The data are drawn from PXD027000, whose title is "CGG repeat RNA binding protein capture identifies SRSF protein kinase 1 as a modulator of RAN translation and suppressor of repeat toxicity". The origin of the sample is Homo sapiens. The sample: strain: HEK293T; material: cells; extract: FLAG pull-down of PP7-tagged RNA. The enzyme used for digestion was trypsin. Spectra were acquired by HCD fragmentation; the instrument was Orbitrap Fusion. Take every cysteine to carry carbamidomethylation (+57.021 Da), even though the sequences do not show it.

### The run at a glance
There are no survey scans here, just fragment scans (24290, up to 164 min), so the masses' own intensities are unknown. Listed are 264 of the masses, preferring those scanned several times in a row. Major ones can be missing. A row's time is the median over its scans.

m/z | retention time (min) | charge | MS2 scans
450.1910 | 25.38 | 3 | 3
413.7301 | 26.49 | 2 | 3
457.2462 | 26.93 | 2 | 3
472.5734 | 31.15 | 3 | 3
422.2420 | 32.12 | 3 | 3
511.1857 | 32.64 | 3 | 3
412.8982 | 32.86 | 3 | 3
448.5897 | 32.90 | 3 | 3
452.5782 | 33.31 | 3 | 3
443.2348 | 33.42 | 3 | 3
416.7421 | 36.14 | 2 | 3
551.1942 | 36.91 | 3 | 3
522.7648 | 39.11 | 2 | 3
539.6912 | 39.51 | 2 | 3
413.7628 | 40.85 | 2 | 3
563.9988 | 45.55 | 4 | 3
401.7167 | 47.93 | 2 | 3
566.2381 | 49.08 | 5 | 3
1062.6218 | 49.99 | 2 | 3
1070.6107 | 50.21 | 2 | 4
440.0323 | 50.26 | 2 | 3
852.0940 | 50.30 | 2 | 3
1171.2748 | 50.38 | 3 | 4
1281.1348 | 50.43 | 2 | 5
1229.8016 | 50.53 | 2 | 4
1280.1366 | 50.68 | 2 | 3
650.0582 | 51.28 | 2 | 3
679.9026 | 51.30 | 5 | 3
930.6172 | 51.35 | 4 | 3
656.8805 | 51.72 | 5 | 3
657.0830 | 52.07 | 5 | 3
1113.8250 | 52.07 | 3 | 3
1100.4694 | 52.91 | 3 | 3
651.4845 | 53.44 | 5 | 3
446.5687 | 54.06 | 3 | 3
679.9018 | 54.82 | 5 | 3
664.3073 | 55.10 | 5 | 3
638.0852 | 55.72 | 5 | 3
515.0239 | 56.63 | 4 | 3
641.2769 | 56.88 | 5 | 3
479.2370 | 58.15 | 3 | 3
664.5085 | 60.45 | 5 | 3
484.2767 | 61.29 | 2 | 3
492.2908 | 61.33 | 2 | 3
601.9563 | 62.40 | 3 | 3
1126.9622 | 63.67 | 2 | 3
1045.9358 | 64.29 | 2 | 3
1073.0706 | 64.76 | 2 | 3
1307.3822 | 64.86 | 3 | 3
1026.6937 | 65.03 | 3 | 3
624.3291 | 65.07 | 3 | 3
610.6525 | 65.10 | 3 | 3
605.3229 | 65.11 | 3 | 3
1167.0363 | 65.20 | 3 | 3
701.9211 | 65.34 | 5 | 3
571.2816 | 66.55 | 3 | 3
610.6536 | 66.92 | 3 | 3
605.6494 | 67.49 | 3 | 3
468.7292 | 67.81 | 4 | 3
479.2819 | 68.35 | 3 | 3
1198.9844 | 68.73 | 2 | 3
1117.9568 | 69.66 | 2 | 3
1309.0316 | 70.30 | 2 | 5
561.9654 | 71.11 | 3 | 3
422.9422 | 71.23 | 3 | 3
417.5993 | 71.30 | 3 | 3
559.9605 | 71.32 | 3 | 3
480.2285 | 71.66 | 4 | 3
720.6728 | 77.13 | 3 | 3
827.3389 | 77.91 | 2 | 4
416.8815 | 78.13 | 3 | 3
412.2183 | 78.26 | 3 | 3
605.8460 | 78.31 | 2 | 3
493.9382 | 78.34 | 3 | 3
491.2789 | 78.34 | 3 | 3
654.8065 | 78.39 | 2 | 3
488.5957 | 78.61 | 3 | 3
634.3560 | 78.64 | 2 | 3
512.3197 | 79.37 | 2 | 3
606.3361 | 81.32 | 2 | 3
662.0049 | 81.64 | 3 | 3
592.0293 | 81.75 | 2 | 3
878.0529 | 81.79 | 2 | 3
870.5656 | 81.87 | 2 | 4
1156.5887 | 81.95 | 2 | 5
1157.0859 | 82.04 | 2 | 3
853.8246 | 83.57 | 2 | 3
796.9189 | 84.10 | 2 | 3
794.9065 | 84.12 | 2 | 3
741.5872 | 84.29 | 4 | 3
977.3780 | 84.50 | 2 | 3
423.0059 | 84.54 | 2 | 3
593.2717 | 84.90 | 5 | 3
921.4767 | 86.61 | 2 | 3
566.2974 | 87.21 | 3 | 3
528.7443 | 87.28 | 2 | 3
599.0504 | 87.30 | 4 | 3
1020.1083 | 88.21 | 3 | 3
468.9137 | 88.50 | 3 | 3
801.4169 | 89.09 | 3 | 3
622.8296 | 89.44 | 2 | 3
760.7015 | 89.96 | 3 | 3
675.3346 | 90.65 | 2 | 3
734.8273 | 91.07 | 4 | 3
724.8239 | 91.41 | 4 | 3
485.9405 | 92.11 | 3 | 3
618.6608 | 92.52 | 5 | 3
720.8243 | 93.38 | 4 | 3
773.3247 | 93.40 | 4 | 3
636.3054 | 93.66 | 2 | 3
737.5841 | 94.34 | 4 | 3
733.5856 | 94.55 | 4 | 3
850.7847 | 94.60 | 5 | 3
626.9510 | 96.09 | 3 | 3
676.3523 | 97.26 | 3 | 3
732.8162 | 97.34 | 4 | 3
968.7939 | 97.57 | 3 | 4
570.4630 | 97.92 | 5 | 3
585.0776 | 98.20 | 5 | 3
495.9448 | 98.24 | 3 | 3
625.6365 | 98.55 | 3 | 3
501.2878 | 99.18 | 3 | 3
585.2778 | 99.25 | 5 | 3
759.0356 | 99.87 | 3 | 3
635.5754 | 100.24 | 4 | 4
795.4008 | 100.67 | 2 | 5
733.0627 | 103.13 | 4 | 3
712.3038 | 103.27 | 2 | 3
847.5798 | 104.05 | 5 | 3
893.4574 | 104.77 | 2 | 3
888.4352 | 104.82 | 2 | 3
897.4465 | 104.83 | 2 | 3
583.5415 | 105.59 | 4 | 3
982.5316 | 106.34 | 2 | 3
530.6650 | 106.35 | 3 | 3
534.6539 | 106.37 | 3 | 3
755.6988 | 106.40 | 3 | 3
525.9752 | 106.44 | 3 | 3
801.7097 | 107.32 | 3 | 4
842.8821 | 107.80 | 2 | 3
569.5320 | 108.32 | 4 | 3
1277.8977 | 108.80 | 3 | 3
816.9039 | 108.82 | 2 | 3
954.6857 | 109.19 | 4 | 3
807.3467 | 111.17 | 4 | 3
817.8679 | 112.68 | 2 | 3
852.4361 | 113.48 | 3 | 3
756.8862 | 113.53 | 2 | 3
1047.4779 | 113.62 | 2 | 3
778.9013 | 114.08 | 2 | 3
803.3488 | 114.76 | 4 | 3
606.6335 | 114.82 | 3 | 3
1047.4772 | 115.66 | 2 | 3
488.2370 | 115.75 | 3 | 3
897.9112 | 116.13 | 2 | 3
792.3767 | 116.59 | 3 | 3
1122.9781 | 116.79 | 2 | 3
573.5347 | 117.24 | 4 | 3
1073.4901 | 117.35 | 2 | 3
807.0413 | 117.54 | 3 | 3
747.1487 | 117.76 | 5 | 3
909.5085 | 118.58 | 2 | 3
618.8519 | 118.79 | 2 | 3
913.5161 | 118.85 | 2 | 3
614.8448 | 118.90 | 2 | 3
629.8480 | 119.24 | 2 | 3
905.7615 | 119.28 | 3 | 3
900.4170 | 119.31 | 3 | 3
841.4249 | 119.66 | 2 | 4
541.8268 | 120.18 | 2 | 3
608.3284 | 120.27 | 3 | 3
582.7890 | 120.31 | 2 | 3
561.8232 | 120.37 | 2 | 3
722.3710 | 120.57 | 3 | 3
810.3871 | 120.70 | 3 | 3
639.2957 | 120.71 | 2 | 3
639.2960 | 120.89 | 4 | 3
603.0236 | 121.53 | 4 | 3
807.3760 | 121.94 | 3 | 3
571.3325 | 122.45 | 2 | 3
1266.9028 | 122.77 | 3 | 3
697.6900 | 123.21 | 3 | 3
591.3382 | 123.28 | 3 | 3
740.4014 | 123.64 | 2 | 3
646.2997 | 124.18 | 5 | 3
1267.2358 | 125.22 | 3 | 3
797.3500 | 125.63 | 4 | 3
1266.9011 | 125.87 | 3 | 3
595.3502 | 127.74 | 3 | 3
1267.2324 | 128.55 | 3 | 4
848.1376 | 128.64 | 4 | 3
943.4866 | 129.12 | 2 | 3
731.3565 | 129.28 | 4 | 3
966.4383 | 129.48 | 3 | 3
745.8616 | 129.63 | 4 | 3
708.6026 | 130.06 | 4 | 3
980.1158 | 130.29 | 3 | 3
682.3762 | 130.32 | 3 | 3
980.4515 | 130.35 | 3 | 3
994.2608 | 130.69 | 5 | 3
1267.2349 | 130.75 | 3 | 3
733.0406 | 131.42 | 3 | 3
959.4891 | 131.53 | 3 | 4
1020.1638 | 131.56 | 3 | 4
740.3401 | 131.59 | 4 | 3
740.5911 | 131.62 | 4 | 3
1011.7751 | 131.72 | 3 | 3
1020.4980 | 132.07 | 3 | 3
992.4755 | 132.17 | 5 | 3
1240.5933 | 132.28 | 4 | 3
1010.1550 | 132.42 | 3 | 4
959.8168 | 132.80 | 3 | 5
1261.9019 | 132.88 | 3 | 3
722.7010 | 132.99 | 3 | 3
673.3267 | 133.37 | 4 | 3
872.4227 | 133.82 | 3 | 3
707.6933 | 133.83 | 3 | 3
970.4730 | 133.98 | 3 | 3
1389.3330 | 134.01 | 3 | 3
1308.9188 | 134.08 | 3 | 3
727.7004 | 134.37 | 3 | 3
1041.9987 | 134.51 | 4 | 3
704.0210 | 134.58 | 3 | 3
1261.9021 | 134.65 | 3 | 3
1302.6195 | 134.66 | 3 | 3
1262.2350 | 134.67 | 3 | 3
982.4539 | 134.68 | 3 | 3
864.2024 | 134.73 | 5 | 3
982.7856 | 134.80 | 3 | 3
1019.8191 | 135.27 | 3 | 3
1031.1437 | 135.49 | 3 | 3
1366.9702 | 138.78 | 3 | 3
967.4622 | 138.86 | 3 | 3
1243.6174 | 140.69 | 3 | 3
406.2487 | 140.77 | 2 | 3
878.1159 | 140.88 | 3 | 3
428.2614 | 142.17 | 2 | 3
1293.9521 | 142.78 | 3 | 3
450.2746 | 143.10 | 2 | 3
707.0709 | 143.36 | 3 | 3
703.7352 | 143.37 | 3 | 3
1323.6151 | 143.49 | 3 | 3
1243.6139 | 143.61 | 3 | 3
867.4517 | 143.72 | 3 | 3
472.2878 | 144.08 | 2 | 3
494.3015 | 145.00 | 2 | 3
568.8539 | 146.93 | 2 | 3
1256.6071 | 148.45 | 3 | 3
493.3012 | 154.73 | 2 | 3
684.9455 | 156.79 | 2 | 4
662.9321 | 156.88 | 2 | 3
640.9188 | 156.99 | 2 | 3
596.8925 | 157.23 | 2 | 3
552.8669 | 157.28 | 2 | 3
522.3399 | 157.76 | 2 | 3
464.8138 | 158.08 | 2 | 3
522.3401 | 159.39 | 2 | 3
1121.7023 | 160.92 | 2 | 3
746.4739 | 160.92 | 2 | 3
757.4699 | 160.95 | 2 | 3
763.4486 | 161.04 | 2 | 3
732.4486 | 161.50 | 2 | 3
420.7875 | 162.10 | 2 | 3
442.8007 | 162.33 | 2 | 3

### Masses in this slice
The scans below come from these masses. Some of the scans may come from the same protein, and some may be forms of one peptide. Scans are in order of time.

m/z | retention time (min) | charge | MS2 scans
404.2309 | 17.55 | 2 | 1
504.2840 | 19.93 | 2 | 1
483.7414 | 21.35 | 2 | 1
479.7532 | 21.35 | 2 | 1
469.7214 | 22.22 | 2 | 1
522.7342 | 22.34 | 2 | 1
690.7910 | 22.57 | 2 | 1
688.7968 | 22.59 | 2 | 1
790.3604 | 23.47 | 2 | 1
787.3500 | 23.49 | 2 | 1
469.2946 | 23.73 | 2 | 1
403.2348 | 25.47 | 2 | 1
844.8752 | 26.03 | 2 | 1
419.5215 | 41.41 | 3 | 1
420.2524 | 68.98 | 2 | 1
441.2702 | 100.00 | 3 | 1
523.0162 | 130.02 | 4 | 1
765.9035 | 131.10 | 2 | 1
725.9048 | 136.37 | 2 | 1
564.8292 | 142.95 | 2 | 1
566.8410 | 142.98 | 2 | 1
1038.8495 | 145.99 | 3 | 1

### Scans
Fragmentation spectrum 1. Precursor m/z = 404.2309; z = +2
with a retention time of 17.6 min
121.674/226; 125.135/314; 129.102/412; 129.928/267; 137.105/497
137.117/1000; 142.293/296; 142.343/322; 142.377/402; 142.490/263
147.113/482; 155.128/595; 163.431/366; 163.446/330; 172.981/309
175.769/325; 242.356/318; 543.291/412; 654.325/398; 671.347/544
Peaks accounted for:
  155.128 y1 +K(+8.01)
  543.291 y5
  671.347 y6 +Q
  137.117 y1-H2O
  654.325 y6-NH3
Candidates, best first:
  K(+8.01)QSDSVK(+8.01) (0.99)

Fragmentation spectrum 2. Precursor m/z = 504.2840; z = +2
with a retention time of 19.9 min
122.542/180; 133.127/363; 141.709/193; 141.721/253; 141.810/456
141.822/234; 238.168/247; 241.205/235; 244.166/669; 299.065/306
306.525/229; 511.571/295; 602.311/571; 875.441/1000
Peaks accounted for:
  238.168 y2 +SK(+4.03)
  875.441 y8
  602.311 b5
  133.127 y1-H2O
Candidates, best first:
  K(+4.03)PEENPASK(+4.03) (0.80)

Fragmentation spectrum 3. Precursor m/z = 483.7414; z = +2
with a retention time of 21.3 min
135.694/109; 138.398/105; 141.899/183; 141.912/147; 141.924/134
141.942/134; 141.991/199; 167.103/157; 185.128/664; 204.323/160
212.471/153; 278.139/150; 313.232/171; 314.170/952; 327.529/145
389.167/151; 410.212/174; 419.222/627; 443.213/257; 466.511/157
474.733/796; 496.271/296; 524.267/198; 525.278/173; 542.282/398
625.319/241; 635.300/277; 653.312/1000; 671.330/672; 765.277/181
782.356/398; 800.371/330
Peaks accounted for:
  185.128 y1 +R(+10.01)
  314.170 y2 +E
  443.213 y3 +E
  542.282 y4 +V
  671.330 y5 +E
  419.222 y6²⁺ +R(+10.01)
  524.267 b4
  653.312 b5 +E
  782.356 b6 +E
  410.212 y6-H2O²⁺
  635.300 b5-H2O
  625.319 a5
  474.733 precursor-H2O²⁺
Candidates, best first:
  ER(+10.01)EVEER(+10.01) (0.99)

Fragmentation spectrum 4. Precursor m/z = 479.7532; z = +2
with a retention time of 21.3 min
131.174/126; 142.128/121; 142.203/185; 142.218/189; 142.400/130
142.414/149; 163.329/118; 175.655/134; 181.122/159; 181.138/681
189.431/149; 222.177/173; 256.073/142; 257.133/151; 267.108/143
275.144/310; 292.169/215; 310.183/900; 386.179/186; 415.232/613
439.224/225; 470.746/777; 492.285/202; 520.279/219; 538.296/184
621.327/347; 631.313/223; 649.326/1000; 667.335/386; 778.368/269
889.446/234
Peaks accounted for:
  181.138 y1 +R(+6.02)
  310.183 y2 +E
  439.224 y3 +E
  538.296 y4 +V
  667.335 y5 +E
  415.232 y6²⁺ +R(+6.02)
  292.169 b2 +ER(+6.02)
  520.279 b4 +EV
  649.326 b5 +E
  778.368 b6 +E
  275.144 b2-NH3
  631.313 b5-H2O
  492.285 a4
  621.327 a5
  470.746 precursor-H2O²⁺
Candidates, best first:
  ER(+6.02)EVEER(+6.02) (0.99)

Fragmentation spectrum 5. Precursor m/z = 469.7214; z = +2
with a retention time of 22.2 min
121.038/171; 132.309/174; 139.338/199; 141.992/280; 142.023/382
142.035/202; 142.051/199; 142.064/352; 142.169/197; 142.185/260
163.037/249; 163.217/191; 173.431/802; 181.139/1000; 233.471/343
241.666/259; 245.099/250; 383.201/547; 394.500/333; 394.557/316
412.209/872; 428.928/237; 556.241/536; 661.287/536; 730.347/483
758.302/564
Peaks accounted for:
  181.139 y1 +R(+6.02)
  383.201 y3 +SD
  661.287 y5 +YD
  412.209 y6²⁺ +R(+6.02)
  556.241 b4
  758.302 b6 +SD
Candidates, best first:
  DR(+6.02)YDSDR(+6.02) (0.98)

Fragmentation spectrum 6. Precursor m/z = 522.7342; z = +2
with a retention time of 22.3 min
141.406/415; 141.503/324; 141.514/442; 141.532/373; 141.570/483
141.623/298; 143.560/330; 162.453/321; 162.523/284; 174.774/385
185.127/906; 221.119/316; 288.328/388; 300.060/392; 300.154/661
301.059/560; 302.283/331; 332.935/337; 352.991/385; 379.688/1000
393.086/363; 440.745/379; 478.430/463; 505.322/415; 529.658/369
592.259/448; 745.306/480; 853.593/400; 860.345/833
Peaks accounted for:
  185.127 y1 +R(+10.01)
  300.154 y2 +D
  592.259 y4 +YE
  379.688 y5²⁺ +R(+10.01)
  745.306 b7
  860.345 b8 +D
Candidates, best first:
  GGGDR(+10.01)YEDR(+10.01) (0.98)

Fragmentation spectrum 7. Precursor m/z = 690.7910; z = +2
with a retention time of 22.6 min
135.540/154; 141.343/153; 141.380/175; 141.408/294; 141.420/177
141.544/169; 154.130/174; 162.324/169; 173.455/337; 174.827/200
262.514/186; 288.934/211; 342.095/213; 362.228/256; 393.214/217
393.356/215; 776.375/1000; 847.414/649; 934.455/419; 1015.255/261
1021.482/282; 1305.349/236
Peaks accounted for:
  776.375 y7
  847.414 y8 +A
  934.455 y9 +S
  1021.482 y10 +S
  342.095 b3-H2O
Candidates, best first:
  EDDSSASTSQSTR(+10.01) (0.90)

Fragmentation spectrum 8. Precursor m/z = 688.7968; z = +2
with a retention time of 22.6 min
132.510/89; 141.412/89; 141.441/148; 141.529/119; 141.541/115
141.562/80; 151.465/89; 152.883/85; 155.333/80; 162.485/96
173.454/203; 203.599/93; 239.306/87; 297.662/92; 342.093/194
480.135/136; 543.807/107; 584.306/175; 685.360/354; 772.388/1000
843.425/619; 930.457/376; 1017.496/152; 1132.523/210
Compared with scan 7, this peptide measures about 3.99 Da lighter. Moved by the same mass: that scan's y7 to 772.388, y8 to 843.425, y9 to 930.457, y10 to 1017.496.
Peaks accounted for:
  584.306 y5
  685.360 y6 +T
  772.388 y7 +S
  843.425 y8 +A
  930.457 y9 +S
  1017.496 y10 +S
  1132.523 y11 +D
  342.093 b3-H2O
Candidates, best first:
  EDDSSASTSQSTR(+6.02) (0.99)

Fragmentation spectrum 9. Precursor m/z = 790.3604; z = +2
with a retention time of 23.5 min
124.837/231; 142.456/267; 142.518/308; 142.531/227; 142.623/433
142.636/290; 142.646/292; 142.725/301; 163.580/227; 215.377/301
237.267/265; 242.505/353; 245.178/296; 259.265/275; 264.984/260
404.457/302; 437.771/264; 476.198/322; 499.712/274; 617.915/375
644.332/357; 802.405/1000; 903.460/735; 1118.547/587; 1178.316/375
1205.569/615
Peaks accounted for:
  644.332 y6
  802.405 y8 +GT
  903.460 y9 +T
  1118.547 y11 +SQ
  1205.569 y12 +S
Candidates, best first:
  TGSESSQTGTSTTSSR(+6.02) (0.90)

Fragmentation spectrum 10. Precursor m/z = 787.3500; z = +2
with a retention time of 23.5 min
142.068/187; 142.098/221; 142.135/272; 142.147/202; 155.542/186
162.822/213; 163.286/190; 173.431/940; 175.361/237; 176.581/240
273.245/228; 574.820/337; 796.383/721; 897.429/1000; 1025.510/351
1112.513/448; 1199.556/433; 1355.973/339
Compared with scan 9, the neutral mass is about 6.02 Da lighter. Shifted by that mass: scan 9's y8 to 796.383, y9 to 897.429, y11 to 1112.513, y12 to 1199.556.
Peaks accounted for:
  796.383 y8
  897.429 y9 +T
  1112.513 y11 +SQ
  1199.556 y12 +S
Candidates, best first:
  TGSESSQTGTSTTSSR (0.90)

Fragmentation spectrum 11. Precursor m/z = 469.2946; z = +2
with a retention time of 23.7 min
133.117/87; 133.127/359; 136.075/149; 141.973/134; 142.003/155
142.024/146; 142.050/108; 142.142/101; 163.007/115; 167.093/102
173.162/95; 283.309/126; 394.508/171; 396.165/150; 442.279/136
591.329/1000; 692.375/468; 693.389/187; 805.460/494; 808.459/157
Peaks accounted for:
  591.329 y5
  692.375 y6 +T
  805.460 y7 +L
Candidates, best first:
  K(+4.03)LTPQGQR(+6.02) (0.85)

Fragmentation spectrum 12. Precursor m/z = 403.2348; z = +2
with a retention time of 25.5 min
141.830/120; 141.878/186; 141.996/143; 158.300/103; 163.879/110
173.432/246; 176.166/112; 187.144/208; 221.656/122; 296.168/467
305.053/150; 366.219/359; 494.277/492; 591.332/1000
Peaks accounted for:
  366.219 y3 +GQR(+6.02)
  494.277 y4 +Q
  591.332 y5 +P
  296.168 y5²⁺
  187.144 a2
Candidates, best first:
  LTPQGQR(+6.02) (0.98)

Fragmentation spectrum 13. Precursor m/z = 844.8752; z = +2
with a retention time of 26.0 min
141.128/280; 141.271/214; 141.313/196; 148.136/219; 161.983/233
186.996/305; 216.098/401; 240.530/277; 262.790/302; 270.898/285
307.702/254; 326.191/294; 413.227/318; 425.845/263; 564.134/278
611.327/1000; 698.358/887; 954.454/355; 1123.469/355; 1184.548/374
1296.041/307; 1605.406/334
Peaks accounted for:
  326.191 y4
  413.227 y5 +S
  611.327 y7 +PT
  698.358 y8 +S
  1184.548 y12
  216.098 b2 +SQ
Candidates, best first:
  SQSSDTEQQSPTSGGGK(+8.01) (0.90)

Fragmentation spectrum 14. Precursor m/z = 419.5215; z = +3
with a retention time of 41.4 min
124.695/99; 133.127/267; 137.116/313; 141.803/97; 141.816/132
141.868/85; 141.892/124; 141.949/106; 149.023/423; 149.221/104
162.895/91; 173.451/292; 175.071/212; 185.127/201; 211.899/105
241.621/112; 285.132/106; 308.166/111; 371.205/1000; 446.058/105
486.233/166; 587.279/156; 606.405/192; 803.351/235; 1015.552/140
Peaks accounted for:
  185.127 y1 +R(+10.01)
  371.205 y2 +W
  486.233 y3 +D
  587.279 y4 +T
  803.351 y6 +TD
  175.071 a2
Candidates, best first:
  DSDK(+8.01)TDTDWR(+10.01) (0.99)

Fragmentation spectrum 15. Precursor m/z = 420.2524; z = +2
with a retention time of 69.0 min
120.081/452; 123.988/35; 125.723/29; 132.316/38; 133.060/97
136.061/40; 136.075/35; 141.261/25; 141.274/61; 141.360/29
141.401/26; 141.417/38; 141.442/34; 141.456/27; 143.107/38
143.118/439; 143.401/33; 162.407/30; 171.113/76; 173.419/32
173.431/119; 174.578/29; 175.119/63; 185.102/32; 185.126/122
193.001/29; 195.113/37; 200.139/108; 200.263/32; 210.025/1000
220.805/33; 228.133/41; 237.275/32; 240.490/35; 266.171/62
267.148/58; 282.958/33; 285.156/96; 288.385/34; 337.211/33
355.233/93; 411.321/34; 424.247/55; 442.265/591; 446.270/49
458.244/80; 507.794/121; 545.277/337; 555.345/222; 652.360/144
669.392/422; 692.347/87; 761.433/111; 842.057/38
Peaks accounted for:
  185.126 y1 +R(+10.01)
  355.233 y3 +AV
  442.265 y4 +S
  555.345 y5 +I
  669.392 y6 +N
  171.113 b2 +GL
  285.156 b3 +N
  652.360 y6-NH3
  267.148 b3-H2O
  143.118 a2
Candidates, best first:
  GLNISAVR(+10.01) (0.99)

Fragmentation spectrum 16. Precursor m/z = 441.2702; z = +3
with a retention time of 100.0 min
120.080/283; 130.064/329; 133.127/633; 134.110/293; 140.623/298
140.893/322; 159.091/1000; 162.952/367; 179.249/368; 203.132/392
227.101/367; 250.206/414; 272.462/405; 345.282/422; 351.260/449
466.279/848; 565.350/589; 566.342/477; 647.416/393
Peaks accounted for:
  250.206 y2 +VK(+4.03)
  351.260 y3 +T
  466.279 y4 +D
  565.350 y5 +V
  345.282 b3 +LK(+4.03)V
  133.127 y1-H2O
  134.110 y1-NH3
  159.091 imm(W)
Candidates, best first:
  LK(+4.03)VPEWVDTVK(+4.03) (0.99)

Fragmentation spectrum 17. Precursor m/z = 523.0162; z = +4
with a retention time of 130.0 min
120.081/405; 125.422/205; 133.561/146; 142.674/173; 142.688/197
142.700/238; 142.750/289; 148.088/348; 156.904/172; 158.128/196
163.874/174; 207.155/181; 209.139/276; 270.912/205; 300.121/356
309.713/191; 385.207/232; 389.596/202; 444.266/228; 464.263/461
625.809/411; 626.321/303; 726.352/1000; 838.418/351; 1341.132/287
Peaks accounted for:
  209.139 y3²⁺ +VHR(+6.02)
  838.418 y6 +EEY
  625.809 y10²⁺
  464.263 b4
  726.352 b6 +FD
  626.321 b11²⁺
  300.121 internal PSD
  120.081 imm(F)
Candidates, best first:
  HVINFDLPSDIEEYVHR(+6.02) (0.75)

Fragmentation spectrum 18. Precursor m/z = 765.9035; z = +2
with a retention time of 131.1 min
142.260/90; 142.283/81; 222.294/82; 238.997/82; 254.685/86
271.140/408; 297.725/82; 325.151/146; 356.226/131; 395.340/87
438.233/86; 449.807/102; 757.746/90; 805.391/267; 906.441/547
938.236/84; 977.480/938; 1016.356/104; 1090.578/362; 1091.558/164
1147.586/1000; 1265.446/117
Peaks accounted for:
  805.391 y6
  906.441 y7 +T
  977.480 y8 +A
  1090.578 y9 +L
  1147.586 y10 +G
  271.140 b3 +VGN
Candidates, best first:
  VGNLGLATSFFNER(+6.02) (0.90)

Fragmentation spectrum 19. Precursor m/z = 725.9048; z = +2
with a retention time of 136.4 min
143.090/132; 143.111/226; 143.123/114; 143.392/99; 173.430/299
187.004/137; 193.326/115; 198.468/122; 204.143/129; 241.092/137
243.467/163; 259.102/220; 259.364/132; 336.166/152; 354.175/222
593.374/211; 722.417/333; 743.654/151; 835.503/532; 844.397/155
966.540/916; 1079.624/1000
Peaks accounted for:
  593.374 y5
  722.417 y6 +E
  835.503 y7 +L
  966.540 y8 +M
  1079.624 y9 +I
  259.102 b3 +GNS
  241.092 b3-H2O
  354.175 b4-H2O
Candidates, best first:
  GNSIIMLEALER(+6.02)V (0.99)

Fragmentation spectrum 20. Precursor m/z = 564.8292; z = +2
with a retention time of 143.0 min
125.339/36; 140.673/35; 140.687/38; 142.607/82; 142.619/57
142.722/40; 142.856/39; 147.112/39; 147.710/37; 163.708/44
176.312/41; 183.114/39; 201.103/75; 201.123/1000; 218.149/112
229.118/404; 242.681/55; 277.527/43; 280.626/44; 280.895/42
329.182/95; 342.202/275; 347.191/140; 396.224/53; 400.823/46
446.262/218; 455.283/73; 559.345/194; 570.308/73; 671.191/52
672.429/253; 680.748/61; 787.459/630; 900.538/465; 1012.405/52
Peaks accounted for:
  147.112 y1 +K
  218.149 y2 +A
  347.191 y3 +E
  446.262 y4 +V
  559.345 y5 +L
  672.429 y6 +L
  787.459 y7 +D
  900.538 y8 +L
  229.118 b2 +DL
  342.202 b3 +L
  570.308 b5 +DL
  329.182 y3-H2O
  201.123 a2
  455.283 internal LLDL
Candidates, best first:
  DLLDLLVEAK (0.99)

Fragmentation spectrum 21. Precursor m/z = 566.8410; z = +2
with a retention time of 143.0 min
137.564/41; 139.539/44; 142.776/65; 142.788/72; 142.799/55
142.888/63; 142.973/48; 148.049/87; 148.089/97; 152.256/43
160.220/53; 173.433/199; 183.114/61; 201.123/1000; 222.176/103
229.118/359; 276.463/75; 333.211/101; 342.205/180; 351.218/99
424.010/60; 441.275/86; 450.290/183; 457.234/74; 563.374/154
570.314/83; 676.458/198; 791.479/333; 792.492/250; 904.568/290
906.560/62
Against scan 20, the neutral mass is about 4.02 Da heavier. Recurring here: that scan's b2, b3 and b5. Moved by the same mass: that scan's y2 to 222.176, y3 to 351.218, y4 to 450.290, y5 to 563.374, y6 to 676.458.
Peaks accounted for:
  222.176 y2 +AK(+4.03)
  351.218 y3 +E
  450.290 y4 +V
  563.374 y5 +L
  676.458 y6 +L
  791.479 y7 +D
  904.568 y8 +L
  229.118 b2 +DL
  342.205 b3 +L
  457.234 b4 +D
  570.314 b5 +L
  333.211 y3-H2O
  201.123 a2
  441.275 internal DLLV
Candidates, best first:
  DLLDLLVEAK(+4.03) (0.99)

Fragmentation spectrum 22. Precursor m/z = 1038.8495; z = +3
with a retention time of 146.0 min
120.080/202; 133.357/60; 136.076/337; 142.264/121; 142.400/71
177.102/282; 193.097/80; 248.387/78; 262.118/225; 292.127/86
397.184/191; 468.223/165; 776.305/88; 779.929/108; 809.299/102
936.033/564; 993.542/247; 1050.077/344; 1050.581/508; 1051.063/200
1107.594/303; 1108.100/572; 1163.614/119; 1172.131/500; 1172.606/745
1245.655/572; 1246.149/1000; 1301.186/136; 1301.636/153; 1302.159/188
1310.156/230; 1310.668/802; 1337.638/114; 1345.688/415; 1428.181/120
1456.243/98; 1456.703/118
Peaks accounted for:
  936.033 y17²⁺
  993.542 y18²⁺ +D
  1050.077 y19²⁺ +L
  1107.594 y20²⁺ +D
  1172.131 y21²⁺ +E
  1245.655 y22²⁺ +F
  1310.156 y23²⁺ +E
  1345.688 y24²⁺ +A
  262.118 b3 +GFG
  1163.614 y21-NH3²⁺
  1301.186 y23-H2O²⁺
  1301.636 y23-NH3²⁺
  177.102 a2
  292.127 internal GYA
  120.080 imm(F)
  136.076 imm(Y)
  1050.581 y19²⁺ M+1
  1108.100 y20²⁺ M+1
  1246.149 y22²⁺ M+1
Candidates, best first:
  GFGYAEFEDLDSLLSALSLNEESLGNR(+6.02)R(+6.02) (0.90)

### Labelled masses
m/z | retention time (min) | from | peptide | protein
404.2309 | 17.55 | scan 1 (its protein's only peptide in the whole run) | K(+8.01)QSDSVK(+8.01) | SERF2 (rests on one peptide)
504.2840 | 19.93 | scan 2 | K(+4.03)PEENPASK(+4.03) (uncertain) | EIF4B, if the peptide is right
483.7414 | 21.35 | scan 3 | ER(+10.01)EVEER(+10.01) | EIF4B
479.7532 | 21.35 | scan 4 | ER(+6.02)EVEER(+6.02) | EIF4B
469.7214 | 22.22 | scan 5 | DR(+6.02)YDSDR(+6.02) | EIF4B
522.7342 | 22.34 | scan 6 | GGGDR(+10.01)YEDR(+10.01) | EIF4B
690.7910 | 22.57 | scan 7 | EDDSSASTSQSTR(+10.01) | EIF4B
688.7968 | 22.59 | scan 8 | EDDSSASTSQSTR(+6.02) | EIF4B
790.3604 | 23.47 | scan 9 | TGSESSQTGTSTTSSR(+6.02) | EIF4B
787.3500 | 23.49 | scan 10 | TGSESSQTGTSTTSSR | EIF4B
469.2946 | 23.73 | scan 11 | K(+4.03)LTPQGQR(+6.02) | RPS19
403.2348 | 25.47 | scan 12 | LTPQGQR(+6.02) | RPS19
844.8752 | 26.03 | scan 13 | SQSSDTEQQSPTSGGGK(+8.01) | EIF4B
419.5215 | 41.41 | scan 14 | DSDK(+8.01)TDTDWR(+10.01) | EIF4B
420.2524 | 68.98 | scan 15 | GLNISAVR(+10.01) | EIF4B
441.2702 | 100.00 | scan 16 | LK(+4.03)VPEWVDTVK(+4.03) | RPS19
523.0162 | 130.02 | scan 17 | HVINFDLPSDIEEYVHR(+6.02) (uncertain) | DDX3X (or a close relative), if the peptide is right
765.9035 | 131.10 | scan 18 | VGNLGLATSFFNER(+6.02) | DDX3X
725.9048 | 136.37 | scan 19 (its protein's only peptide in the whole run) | GNSIIMLEALER(+6.02)V | SNRPGP15 (or a close relative) (rests on one peptide)
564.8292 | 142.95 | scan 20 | DLLDLLVEAK | DDX3X (or a close relative)
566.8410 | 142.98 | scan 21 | DLLDLLVEAK(+4.03) | DDX3X (or a close relative)
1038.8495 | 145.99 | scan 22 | GFGYAEFEDLDSLLSALSLNEESLGNR(+6.02)R(+6.02) | EIF4B

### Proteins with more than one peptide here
- Scans 3, 4, 5, 6, 7, 8, 9, 10, 13, 14, 15 and 22: 9 peptides of Eukaryotic translation initiation factor 4B (EIF4B, P23588). These scans cover residues 118-125, 138-165, 191-200, 226-232, 293-301, 344-356, 373-379, 420-435 and 495-511 of its 611 residues. Scan 2 may belong here too.
- Scans 11, 12 and 16: 3 peptides of Small ribosomal subunit protein eS19 (RPS19, P39019). These scans cover residues 28-38 and 122-129 of its 145 residues.
- Scans 18, 20 and 21: 2 peptides of ATP-dependent RNA helicase DDX3X (DDX3X, O00571). These scans cover residues 535-548 and 555-564 of its 662 residues. 1 of the peptides could also come from a close relative. Scan 17 may belong here too.